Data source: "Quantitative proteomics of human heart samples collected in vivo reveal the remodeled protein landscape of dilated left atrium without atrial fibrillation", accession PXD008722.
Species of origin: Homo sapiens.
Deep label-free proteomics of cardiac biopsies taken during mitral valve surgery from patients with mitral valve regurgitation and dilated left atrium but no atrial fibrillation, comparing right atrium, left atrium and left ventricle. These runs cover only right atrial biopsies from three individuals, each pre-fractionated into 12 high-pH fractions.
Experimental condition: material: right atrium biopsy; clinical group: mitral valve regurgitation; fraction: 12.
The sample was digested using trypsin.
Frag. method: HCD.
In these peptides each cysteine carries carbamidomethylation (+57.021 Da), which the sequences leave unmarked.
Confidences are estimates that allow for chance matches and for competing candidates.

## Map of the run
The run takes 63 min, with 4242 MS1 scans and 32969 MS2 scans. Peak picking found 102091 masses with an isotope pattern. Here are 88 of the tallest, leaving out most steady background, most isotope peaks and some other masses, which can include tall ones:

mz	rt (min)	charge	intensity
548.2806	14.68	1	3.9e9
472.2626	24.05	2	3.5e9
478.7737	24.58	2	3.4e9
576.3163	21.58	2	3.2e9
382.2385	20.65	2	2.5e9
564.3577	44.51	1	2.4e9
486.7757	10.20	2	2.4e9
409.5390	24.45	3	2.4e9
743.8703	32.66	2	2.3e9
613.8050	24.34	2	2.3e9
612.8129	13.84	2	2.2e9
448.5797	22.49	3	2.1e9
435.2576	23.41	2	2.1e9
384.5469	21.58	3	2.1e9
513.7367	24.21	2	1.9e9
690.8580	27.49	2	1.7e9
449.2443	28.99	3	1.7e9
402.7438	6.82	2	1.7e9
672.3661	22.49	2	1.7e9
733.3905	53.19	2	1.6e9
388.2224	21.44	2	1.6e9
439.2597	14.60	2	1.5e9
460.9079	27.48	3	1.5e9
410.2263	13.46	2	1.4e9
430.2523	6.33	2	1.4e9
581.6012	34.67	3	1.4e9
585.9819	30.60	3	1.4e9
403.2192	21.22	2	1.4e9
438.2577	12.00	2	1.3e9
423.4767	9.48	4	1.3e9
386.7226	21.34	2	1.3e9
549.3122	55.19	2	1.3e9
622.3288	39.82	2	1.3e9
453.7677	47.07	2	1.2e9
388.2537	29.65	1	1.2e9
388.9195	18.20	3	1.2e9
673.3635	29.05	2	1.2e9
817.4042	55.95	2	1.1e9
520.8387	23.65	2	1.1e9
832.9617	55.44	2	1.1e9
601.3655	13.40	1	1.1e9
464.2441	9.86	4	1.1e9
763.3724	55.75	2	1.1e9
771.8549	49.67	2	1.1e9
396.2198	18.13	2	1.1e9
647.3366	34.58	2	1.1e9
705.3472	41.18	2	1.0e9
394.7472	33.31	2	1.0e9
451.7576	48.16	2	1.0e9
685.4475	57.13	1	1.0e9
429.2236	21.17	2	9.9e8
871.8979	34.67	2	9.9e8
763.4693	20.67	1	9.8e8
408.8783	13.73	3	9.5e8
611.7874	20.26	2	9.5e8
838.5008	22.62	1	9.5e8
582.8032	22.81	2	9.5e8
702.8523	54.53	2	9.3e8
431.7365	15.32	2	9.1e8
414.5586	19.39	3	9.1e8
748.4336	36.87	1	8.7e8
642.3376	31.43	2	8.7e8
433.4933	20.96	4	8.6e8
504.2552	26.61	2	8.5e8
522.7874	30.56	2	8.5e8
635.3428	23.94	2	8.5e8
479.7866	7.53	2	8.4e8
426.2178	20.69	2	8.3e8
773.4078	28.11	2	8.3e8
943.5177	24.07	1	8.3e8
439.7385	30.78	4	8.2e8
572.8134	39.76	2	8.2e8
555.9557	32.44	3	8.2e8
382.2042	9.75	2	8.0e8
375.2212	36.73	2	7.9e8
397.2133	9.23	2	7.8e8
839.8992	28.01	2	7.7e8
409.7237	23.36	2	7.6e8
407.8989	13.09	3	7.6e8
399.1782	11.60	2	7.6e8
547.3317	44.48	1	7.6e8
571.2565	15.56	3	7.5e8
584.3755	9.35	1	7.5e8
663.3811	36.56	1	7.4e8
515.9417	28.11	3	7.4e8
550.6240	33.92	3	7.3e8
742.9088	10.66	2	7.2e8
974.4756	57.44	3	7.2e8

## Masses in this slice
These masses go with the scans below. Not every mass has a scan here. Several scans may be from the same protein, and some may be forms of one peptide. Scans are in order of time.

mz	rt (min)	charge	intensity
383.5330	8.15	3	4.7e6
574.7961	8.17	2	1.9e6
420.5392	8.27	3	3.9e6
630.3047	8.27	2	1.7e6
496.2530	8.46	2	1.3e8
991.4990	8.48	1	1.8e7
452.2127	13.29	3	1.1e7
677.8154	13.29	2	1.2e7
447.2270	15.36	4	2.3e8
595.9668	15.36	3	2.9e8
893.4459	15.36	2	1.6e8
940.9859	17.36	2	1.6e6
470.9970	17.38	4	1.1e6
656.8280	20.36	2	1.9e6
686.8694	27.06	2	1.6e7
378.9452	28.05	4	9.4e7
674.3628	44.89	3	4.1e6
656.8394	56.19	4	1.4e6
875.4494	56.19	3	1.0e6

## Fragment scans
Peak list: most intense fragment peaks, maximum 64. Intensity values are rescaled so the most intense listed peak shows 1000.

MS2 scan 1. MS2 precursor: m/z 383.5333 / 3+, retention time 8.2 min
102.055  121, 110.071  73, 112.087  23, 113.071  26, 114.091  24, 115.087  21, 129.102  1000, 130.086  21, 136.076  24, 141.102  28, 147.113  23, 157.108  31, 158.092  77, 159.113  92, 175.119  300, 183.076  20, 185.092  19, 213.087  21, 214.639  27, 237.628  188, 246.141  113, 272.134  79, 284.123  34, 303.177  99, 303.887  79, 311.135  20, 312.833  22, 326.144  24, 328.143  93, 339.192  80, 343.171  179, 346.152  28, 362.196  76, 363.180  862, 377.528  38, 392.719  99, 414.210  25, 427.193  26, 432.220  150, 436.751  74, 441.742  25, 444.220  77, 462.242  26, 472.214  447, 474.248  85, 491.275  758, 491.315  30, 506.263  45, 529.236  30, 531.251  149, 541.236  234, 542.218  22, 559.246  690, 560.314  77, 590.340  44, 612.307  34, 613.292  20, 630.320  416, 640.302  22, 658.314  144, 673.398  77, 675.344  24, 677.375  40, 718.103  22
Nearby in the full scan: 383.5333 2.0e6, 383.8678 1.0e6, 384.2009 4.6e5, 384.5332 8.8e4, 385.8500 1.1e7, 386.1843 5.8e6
Peak labels: 175.12 (y1 +R), 363.18 (y3 +GM), 491.28 (y4 +K), 246.14 (y4++), 590.34 (y5 +V), 677.38 (y6 +S), 339.19 (y6++), 272.13 (b2 +RN[Deamidated]), 343.17 (b3 +A), 472.21 (b4 +E), 559.25 (b5 +S), 658.31 (b6 +V), 157.11 (y1-H2O), 158.09 (y1-NH3), 346.15 (y3-NH3), 474.25 (y4-NH3), 237.63 (y4-NH3++), 326.14 (b3-NH3), 541.24 (b5-H2O), 542.22 (b5-NH3), 640.30 (b6-H2O), 444.22 (a4), 531.25 (a5), 630.32 (a6), 377.53 (precursor-H2O+++), 102.06 (imm(E)), 112.09 (imm(R-NH3))
Candidate: RN[Deamidated]AESVKGMR
Confidence: probable, 90%

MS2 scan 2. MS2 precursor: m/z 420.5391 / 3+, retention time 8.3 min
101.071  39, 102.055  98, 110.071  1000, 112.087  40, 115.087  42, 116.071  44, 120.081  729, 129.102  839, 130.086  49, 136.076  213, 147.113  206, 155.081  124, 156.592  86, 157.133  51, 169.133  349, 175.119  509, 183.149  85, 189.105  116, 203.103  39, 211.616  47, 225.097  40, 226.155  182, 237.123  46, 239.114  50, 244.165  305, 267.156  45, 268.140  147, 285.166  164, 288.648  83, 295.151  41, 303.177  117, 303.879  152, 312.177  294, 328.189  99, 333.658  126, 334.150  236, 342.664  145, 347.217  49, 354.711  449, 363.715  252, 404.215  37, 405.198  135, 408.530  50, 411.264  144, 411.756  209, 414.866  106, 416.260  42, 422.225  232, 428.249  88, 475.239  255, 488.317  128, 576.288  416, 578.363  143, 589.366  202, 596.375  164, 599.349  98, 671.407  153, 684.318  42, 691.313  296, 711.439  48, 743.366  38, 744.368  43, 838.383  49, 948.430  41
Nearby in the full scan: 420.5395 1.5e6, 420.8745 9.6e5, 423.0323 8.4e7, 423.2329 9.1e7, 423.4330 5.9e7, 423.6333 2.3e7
Peak labels: 175.12 (y1 +R), 312.18 (y2 +H), 156.59 (y2++), 475.24 (y3 +Y), 576.29 (y4 +T), 288.65 (y4++), 691.31 (y5 +D), 838.38 (y6 +F), 285.17 (b2 +QR), 422.23 (b3 +H), 211.62 (b3++), 684.32 (b5 +FD), 342.66 (b5++), 948.43 (b7 +TY), 295.15 (y2-NH3), 267.16 (b2-H2O), 268.14 (b2-NH3), 404.22 (b3-H2O), 405.20 (b3-NH3), 203.10 (b3-NH3++), 333.66 (b5-H2O++), 334.15 (b5-NH3++), 101.07 (a1), 414.87 (precursor-NH3+++), 110.07 (imm(H)), 112.09 (imm(R-NH3)), 120.08 (imm(F)), 136.08 (imm(Y))
Candidate: QRHFDTYHR
Confidence: confident, 99%

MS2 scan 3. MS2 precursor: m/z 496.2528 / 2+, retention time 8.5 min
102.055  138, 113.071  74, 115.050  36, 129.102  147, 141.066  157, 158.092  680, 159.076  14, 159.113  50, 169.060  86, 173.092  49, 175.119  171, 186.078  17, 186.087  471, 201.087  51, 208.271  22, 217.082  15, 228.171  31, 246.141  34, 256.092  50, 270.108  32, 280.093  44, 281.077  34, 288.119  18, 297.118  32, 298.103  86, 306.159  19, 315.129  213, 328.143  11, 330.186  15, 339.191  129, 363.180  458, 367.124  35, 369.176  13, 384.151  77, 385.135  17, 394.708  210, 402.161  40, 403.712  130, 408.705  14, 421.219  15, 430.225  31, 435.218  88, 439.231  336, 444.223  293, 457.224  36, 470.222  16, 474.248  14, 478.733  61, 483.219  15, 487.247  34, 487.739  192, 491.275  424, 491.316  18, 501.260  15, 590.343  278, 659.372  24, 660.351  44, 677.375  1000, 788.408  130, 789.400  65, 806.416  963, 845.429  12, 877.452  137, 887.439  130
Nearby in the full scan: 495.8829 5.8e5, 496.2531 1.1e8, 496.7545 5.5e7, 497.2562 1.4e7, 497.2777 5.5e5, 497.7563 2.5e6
Relative to scan 1, this peptide measures about 157.09 Da lighter. Shared peaks include that scan's y1, y3, y4, y4++, y5, y6 and y6++. Shifted by that mass: that scan's b3 to 186.09 (b2 here), b4 to 315.13 (b3 here), b5 to 402.16 (b4 here).
Peak labels: 175.12 (y1 +R), 306.16 (y2 +M), 363.18 (y3 +G), 491.28 (y4 +K), 246.14 (y4++), 590.34 (y5 +V), 677.38 (y6 +S), 339.19 (y6++), 806.42 (y7 +E), 403.71 (y7++), 877.45 (y8 +A), 439.23 (y8++), 186.09 (b2 +NA), 315.13 (b3 +E), 402.16 (b4 +S), 474.25 (y4-NH3), 660.35 (y6-NH3), 330.19 (y6-H2O++), 788.41 (y7-H2O), 394.71 (y7-H2O++), 430.23 (y8-H2O++), 169.06 (b2-NH3), 297.12 (b3-H2O), 298.10 (b3-NH3), 384.15 (b4-H2O), 385.14 (b4-NH3), 483.22 (b5-H2O), 158.09 (a2), 487.25 (precursor-H2O++), 487.74 (precursor-NH3++), 173.09 (int. AE-CO), 201.09 (int. AE), 217.08 (int. ES), 228.17 (int. VK), 270.11 (int. AES-H2O), 288.12 (int. AES), 102.06 (imm(E))
Candidate: NAESVKGMR
Confidence: confident, 99%

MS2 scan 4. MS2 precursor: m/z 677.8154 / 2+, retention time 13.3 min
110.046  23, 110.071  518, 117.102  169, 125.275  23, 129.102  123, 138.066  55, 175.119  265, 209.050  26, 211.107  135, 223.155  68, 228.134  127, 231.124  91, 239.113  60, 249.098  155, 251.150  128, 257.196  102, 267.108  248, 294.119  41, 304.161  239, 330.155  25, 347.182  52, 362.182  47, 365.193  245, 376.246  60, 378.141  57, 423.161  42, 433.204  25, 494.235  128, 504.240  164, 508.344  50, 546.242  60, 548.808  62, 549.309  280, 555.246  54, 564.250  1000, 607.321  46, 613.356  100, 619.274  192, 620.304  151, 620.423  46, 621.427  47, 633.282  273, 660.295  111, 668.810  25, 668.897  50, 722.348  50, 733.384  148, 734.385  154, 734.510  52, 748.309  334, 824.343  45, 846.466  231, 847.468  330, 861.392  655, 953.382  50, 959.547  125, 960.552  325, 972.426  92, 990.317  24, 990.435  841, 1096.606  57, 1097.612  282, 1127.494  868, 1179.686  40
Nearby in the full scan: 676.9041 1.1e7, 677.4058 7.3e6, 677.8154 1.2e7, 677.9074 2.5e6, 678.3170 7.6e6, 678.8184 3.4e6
Peak labels: 175.12 (y1 +R), 304.16 (y2 +E), 433.20 (y3 +E), 504.24 (y4 +A), 633.28 (y5 +E), 748.31 (y6 +D), 861.39 (y7 +L), 990.44 (y8 +E), 1127.49 (y9 +H), 564.25 (y9++), 228.13 (b2 +VQ), 365.19 (b3 +H), 494.24 (b4 +E), 607.32 (b5 +L), 722.35 (b6 +D), 972.43 (y8-H2O), 555.25 (y9-H2O++), 619.27 (y10-H2O++), 211.11 (b2-NH3), 347.18 (b3-H2O), 668.81 (precursor-H2O++), 239.11 (int. HE-CO), 249.10 (int. HE-H2O), 267.11 (int. HE), 110.07 (imm(H))
Candidate: VQHELDEAEER
Confidence: confident, 99%
Probable co-eluting peptide: KKHLLIGVSSDR, 2+, precursor 676.90. Ions: 257.20 (b2), 620.42 (b5), 733.38 (y7), 846.47 (y8), 959.55 (y9), 1096.61 (y10)

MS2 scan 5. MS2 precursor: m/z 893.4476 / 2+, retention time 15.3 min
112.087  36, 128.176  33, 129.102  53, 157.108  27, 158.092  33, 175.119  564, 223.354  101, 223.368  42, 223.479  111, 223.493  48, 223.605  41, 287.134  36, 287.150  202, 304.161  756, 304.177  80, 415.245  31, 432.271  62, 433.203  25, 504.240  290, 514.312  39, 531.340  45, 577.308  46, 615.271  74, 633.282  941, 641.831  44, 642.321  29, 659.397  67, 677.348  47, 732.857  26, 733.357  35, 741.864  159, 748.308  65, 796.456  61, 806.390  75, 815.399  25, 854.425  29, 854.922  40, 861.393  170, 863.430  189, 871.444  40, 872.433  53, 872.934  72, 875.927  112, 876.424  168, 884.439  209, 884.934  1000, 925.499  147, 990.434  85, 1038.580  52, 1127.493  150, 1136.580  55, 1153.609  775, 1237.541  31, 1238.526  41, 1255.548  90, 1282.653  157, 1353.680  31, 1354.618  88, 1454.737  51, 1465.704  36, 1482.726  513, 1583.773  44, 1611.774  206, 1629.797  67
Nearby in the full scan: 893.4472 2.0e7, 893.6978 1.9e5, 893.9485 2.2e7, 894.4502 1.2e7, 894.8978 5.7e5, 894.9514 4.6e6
Relative to scan 4, this peptide measures about 431.26 Da heavier. The peaks in common include scan 4's y2, y3, y4, y5, y6, y7, y8 and y9. Shifted by that mass: scan 4's b2 to 659.40 (b5 here), b3 to 796.46 (b6 here), b4 to 925.50 (b7 here), b5 to 1038.58 (b8 here), b6 to 1153.61 (b9 here).
Peak labels: 175.12 (y1 +R), 304.16 (y2 +E), 433.20 (y3 +E), 504.24 (y4 +A), 633.28 (y5 +E), 748.31 (y6 +D), 861.39 (y7 +L), 990.43 (y8 +E), 1127.49 (y9 +H), 1255.55 (y10 +Q), 1354.62 (y11 +V), 304.18 (b2 +FR), 432.27 (b3 +K), 531.34 (b4 +V), 659.40 (b5 +Q), 796.46 (b6 +H), 925.50 (b7 +E), 1038.58 (b8 +L), 1153.61 (b9 +D), 577.31 (b9++), 1282.65 (b10 +E), 641.83 (b10++), 1353.68 (b11 +A), 677.35 (b11++), 1482.73 (b12 +E), 741.86 (b12++), 1611.77 (b13 +E), 806.39 (b13++), 157.11 (y1-H2O), 158.09 (y1-NH3), 287.13 (y2-NH3), 615.27 (y5-H2O), 1237.54 (y10-H2O), 1238.53 (y10-NH3), 287.15 (b2-NH3), 415.25 (b3-NH3), 514.31 (b4-NH3), 1136.58 (b9-NH3), 1465.70 (b12-NH3), 732.86 (b12-H2O++), 733.36 (b12-NH3++), 1454.74 (a12), 1583.77 (a13), 884.44 (precursor-H2O++), 884.93 (precursor-NH3++), 112.09 (imm(R-NH3))
Candidate: FRKVQHELDEAEER
Confidence: confident, 99%

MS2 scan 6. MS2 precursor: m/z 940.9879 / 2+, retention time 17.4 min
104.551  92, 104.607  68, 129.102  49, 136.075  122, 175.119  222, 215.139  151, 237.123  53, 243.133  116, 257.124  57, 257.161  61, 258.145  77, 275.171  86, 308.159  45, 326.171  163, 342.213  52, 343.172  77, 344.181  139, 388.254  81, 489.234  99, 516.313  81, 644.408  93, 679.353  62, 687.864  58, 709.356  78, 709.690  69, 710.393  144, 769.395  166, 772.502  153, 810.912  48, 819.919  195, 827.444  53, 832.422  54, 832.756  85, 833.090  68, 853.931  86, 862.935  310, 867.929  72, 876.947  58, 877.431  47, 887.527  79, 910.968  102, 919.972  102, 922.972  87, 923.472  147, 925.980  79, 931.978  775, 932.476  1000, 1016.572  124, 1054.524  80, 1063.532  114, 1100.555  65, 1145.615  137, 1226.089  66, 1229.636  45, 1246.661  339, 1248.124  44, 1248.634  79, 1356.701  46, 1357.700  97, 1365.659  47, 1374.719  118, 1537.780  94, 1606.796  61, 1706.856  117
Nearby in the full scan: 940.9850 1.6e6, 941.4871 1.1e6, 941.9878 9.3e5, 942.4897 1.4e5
Peak labels: 175.12 (y1 +R), 516.31 (y4 +N[Deamidated]LL), 644.41 (y5 +K), 772.50 (y6 +K), 887.53 (y7 +D), 1016.57 (y8 +E), 1145.62 (y9 +E), 1246.66 (y10 +T), 1374.72 (y11 +Q), 687.86 (y11++), 1537.78 (y12 +Y), 769.40 (y12++), 819.92 (y13++ +T), 243.13 (b2 +EL), 344.18 (b3 +T), 1365.66 (b11), 1706.86 (b14 +N[Deamidated]LL), 853.93 (b14++), 1229.64 (y10-NH3), 1356.70 (y11-H2O), 1357.70 (y11-NH3), 679.35 (y11-NH3++), 810.91 (y13-H2O++), 326.17 (b3-H2O), 489.23 (b4-H2O), 215.14 (a2), 931.98 (precursor-H2O++), 932.48 (precursor-NH3++), 136.08 (imm(Y))
Candidate: ELTYQTEEDKKN[Deamidated]LLR
Confidence: probable, 90%

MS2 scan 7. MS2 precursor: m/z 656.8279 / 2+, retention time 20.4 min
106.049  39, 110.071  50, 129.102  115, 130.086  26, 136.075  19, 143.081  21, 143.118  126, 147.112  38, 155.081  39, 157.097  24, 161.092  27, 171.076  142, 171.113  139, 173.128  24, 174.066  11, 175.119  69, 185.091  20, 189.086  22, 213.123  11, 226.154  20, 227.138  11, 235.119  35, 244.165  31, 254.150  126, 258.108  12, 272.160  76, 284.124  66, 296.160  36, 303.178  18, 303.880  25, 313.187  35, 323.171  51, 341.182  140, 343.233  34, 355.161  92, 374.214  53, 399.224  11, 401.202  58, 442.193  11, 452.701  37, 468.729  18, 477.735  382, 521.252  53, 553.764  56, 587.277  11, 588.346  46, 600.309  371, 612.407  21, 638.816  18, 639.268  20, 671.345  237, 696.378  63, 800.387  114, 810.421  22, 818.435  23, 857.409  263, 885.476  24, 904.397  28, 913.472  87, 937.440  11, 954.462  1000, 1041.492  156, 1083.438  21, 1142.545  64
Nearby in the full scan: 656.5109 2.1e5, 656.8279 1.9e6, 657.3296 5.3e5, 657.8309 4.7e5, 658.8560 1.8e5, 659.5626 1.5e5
Peak labels: 175.12 (y1 +R), 303.18 (y3 +GA), 374.21 (y4 +A), 600.31 (y6 +PE), 671.35 (y7 +A), 800.39 (y8 +E), 857.41 (y9 +G), 954.46 (y10 +P), 477.74 (y10++), 1041.49 (y11 +S), 521.25 (y11++), 1142.55 (y12 +T), 171.11 (b2 +GL), 272.16 (b3 +T), 937.44 (y10-NH3), 468.73 (y10-H2O++), 254.15 (b3-H2O), 341.18 (b4-H2O), 143.12 (a2), 244.17 (a3), 155.08 (int. PG), 157.10 (int. SP-CO), 161.09 (int. TS-CO), 171.08 (int. TS-H2O), 185.09 (int. SP), 189.09 (int. TS), 258.11 (int. GEA), 284.12 (int. PGE), 355.16 (int. PGEA), 399.22 (int. LTSP)
Candidate: GLTSPGEAPEAGAR
Confidence: confident, 99%

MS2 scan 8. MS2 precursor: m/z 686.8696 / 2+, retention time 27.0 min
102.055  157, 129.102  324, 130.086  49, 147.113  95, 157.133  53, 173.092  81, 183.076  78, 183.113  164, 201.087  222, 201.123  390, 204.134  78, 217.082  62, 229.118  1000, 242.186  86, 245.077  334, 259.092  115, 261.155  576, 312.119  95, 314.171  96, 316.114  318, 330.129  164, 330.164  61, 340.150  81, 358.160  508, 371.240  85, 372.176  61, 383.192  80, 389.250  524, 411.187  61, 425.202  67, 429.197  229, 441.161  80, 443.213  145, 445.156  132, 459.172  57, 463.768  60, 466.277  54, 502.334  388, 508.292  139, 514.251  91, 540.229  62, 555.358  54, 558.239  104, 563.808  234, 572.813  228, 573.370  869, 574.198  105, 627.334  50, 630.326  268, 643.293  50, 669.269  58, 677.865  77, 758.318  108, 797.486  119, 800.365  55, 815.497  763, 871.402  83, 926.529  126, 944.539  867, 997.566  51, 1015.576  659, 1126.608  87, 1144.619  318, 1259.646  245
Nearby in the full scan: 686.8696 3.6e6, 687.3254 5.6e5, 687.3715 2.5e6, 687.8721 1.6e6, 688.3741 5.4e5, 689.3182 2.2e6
Peak labels: 147.11 (y1 +K), 204.13 (y2 +G), 261.16 (y3 +G), 389.25 (y4 +K), 502.33 (y5 +L), 573.37 (y6 +A), 815.50 (y8 +Q[Deamidated]L), 944.54 (y9 +E), 1015.58 (y10 +A), 508.29 (y10++), 1144.62 (y11 +E), 572.81 (y11++), 1259.65 (y12 +D), 630.33 (y12++), 229.12 (b2 +LD), 358.16 (b3 +E), 429.20 (b4 +A), 558.24 (b5 +E), 800.37 (b7 +Q[Deamidated]L), 871.40 (b8 +A), 129.10 (y1-H2O), 130.09 (y1-NH3), 371.24 (y4-H2O), 926.53 (y9-H2O), 463.77 (y9-H2O++), 997.57 (y10-H2O), 1126.61 (y11-H2O), 563.81 (y11-H2O++), 340.15 (b3-H2O), 411.19 (b4-H2O), 540.23 (b5-H2O), 669.27 (b6-H2O), 201.12 (a2), 330.16 (a3), 677.87 (precursor-H2O++), 173.09 (int. EA-CO), 183.08 (int. EA-H2O), 201.09 (int. EA), 217.08 (int. DE-CO), 242.19 (int. LK), 245.08 (int. DE), 259.09 (int. EQ[Deamidated]), 312.12 (int. EAE-H2O), 314.17 (int. Q[Deamidated]LA), 316.11 (int. DEA), 330.13 (int. EAE), 372.18 (int. EQ[Deamidated]L), 443.21 (int. AEQ[Deamidated]L), 445.16 (int. DEAE), 459.17 (int. EAEQ[Deamidated]), 102.06 (imm(E))
Candidate: LDEAEQ[Deamidated]LALKGGK
Confidence: possible, 50%
Other possibilities: LDEAEQ[Deamidated]IALKGGK (possible, 50%)
The I/L forms fit the peaks equally well.

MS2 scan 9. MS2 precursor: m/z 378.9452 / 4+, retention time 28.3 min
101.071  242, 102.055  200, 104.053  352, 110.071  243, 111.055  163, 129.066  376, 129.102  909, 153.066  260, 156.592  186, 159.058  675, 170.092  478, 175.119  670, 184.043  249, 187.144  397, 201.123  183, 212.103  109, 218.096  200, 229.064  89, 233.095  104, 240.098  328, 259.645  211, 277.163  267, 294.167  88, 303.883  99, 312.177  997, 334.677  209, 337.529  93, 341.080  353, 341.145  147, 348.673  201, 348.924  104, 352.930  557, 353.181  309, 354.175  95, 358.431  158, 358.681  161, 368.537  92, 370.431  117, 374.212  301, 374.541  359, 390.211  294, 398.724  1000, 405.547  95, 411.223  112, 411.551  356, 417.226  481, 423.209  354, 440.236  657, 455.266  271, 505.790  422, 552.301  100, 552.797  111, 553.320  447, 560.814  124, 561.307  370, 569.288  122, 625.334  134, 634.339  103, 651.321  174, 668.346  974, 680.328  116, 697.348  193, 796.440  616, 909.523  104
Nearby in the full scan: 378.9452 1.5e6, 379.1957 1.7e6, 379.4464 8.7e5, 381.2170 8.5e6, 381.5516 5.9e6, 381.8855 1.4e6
Peak labels: 175.12 (y1 +R), 312.18 (y2 +H), 156.59 (y2++), 440.24 (y3 +Q), 553.32 (y4 +L), 277.16 (y4++), 668.35 (y5 +D), 334.68 (y5++), 796.44 (y6 +K), 398.72 (y6++), 909.52 (y7 +I), 455.27 (y7++), 505.79 (y8++ +T), 337.53 (y8+++), 634.34 (y10++ +EQ), 423.21 (b7++), 294.17 (y2-H2O), 651.32 (y5-NH3), 390.21 (y6-NH3++), 560.81 (y9-H2O++), 561.31 (y9-NH3++), 625.33 (y10-H2O++), 229.06 (b2-NH3), 218.10 (a2), 101.07 (imm(Q)), 102.06 (imm(E)), 104.05 (imm(M)), 110.07 (imm(H))
Candidate: NMEQTIKDLQHR
Confidence: confident, 99%

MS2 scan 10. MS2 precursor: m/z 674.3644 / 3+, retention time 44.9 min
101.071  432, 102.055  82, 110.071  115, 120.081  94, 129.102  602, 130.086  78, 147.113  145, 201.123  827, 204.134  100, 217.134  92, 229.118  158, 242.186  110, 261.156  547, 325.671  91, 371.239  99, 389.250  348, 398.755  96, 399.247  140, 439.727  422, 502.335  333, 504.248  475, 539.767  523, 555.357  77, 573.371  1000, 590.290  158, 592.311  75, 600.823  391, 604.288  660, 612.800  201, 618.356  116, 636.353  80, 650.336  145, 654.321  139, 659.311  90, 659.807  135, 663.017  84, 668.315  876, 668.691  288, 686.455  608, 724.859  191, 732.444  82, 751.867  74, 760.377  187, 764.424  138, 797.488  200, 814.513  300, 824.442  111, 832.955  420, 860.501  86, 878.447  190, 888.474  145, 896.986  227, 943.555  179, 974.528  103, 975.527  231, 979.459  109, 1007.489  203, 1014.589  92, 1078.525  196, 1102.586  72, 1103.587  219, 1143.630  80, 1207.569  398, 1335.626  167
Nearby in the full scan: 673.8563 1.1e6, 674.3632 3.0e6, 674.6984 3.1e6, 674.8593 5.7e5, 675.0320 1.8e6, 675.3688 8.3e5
Peak labels: 147.11 (y1 +K), 204.13 (y2 +G), 261.16 (y3 +G), 389.25 (y4 +K), 502.34 (y5 +L), 573.37 (y6 +A), 686.46 (y7 +L), 814.51 (y8 +Q), 943.56 (y9 +E), 1014.59 (y10 +A), 1143.63 (y11 +E), 764.42 (y14++ +RLD), 832.96 (y15++ +H), 896.99 (y16++ +Q), 229.12 (b2 +DL), 650.34 (b5 +QHR), 325.67 (b5++), 878.45 (b7 +LD), 439.73 (b7++), 1007.49 (b8 +E), 504.25 (b8++), 1078.53 (b9 +A), 539.77 (b9++), 1207.57 (b10 +E), 604.29 (b10++), 1335.63 (b11 +Q), 668.32 (b11++), 724.86 (b12++ +L), 760.38 (b13++ +A), 129.10 (y1-H2O), 130.09 (y1-NH3), 371.24 (y4-H2O), 797.49 (y8-NH3), 399.25 (y8-NH3++), 824.44 (y15-NH3++), 888.47 (y16-NH3++), 659.31 (b11-H2O++), 659.81 (b11-NH3++), 751.87 (b13-NH3++), 201.12 (a2), 668.69 (precursor-NH3+++), 242.19 (int. LK), 101.07 (imm(Q)), 102.06 (imm(E)), 110.07 (imm(H))
Candidate: DLQHRLDEAEQLALKGGK
Confidence: possible, 50%
Other possibilities: DLQHRLDEAEQIALKGGK (possible, 50%)
The I/L forms fit the peaks equally well.

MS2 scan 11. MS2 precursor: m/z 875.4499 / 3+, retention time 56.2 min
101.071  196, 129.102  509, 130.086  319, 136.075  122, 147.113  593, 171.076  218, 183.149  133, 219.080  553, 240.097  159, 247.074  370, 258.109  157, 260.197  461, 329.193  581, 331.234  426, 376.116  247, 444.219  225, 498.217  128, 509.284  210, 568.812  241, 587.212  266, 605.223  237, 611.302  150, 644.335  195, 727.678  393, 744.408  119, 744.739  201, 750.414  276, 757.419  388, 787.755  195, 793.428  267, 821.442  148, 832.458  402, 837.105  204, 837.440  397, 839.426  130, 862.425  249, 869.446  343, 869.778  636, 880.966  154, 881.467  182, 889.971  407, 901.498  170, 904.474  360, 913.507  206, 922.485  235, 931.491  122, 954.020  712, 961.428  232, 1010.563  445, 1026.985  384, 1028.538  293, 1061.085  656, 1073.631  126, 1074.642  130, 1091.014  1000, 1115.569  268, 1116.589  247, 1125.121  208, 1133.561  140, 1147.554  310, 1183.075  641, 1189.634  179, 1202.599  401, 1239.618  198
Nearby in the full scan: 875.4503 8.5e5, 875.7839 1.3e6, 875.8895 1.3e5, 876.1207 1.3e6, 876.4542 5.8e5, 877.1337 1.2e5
Peak labels: 147.11 (y1 +K), 260.20 (y2 +L), 331.23 (y3 +A), 901.50 (y8), 832.46 (y14++), 889.97 (y15++ +D), 954.02 (y16++ +K), 1010.56 (y17++ +I), 1061.09 (y18++ +T), 1125.12 (y19++ +Q), 750.41 (y19+++), 1189.63 (y20++ +E), 793.43 (y20+++), 837.11 (y21+++ +M), 247.07 (b2 +N[Deamidated]M), 376.12 (b3 +E), 605.22 (b5 +QT), 961.43 (b8 +IKD), 862.43 (b14++), 1026.99 (b17++ +EAE), 1091.01 (b18++ +Q), 1147.55 (b19++ +I), 1183.08 (b20++ +A), 1239.62 (b21++ +L), 129.10 (y1-H2O), 130.09 (y1-NH3), 880.97 (y15-H2O++), 881.47 (y15-NH3++), 587.21 (b5-H2O), 219.08 (a2), 869.45 (precursor-H2O+++), 869.78 (precursor-NH3+++), 240.10 (int. EQ-H2O), 258.11 (int. EQ), 101.07 (imm(Q)), 837.44 (y21+++ 13C)
Candidate: N[Deamidated]MEQTIKDLQHRLDEAEQIALK
Confidence: probable, 95%

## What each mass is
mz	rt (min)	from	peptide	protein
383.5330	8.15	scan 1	RN[Deamidated]AESVKGMR	MYH6 (or a close relative)
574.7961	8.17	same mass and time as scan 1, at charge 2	RN[Deamidated]AESVKGMR	MYH6 (or a close relative)
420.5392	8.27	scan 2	QRHFDTYHR	PKP2
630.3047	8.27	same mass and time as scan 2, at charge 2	QRHFDTYHR	PKP2
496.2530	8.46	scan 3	NAESVKGMR	MYH6 (or a close relative)
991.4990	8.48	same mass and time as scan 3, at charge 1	NAESVKGMR	MYH6 (or a close relative)
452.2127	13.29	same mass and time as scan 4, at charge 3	VQHELDEAEER	MYH6 (or a close relative)
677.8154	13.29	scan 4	VQHELDEAEER	MYH6 (or a close relative)
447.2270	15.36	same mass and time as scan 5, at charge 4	FRKVQHELDEAEER	MYH6 (or a close relative)
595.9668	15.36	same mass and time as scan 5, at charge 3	FRKVQHELDEAEER	MYH6 (or a close relative)
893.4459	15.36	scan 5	FRKVQHELDEAEER	MYH6 (or a close relative)
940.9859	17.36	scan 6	ELTYQTEEDKKN[Deamidated]LLR	MYH6
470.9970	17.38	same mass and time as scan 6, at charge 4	ELTYQTEEDKKN[Deamidated]LLR	MYH6
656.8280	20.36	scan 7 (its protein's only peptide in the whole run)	GLTSPGEAPEAGAR	PHF1 (rests on one peptide)
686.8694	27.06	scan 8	LDEAEQ[Deamidated]LALKGGK (I or L uncertain)	MYH6 (or a close relative)
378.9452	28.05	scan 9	NMEQTIKDLQHR	MYH6 (or a close relative)
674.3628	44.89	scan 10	DLQHRLDEAEQLALKGGK (I or L uncertain)	MYH6 (or a close relative)
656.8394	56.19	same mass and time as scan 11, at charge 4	N[Deamidated]MEQTIKDLQHRLDEAEQIALK	MYH6 (or a close relative)
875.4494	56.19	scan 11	N[Deamidated]MEQTIKDLQHRLDEAEQIALK	MYH6 (or a close relative)

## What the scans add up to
- Scans 1, 3, 4, 5, 6, 8, 9, 10 and 11: 9 peptides of Myosin-6 (MYH6, P13533). These scans cover residues 1787-1811, 1834-1843, 1851-1865 and 1898-1911 of its 1939 residues. 8 of the peptides could also come from a close relative.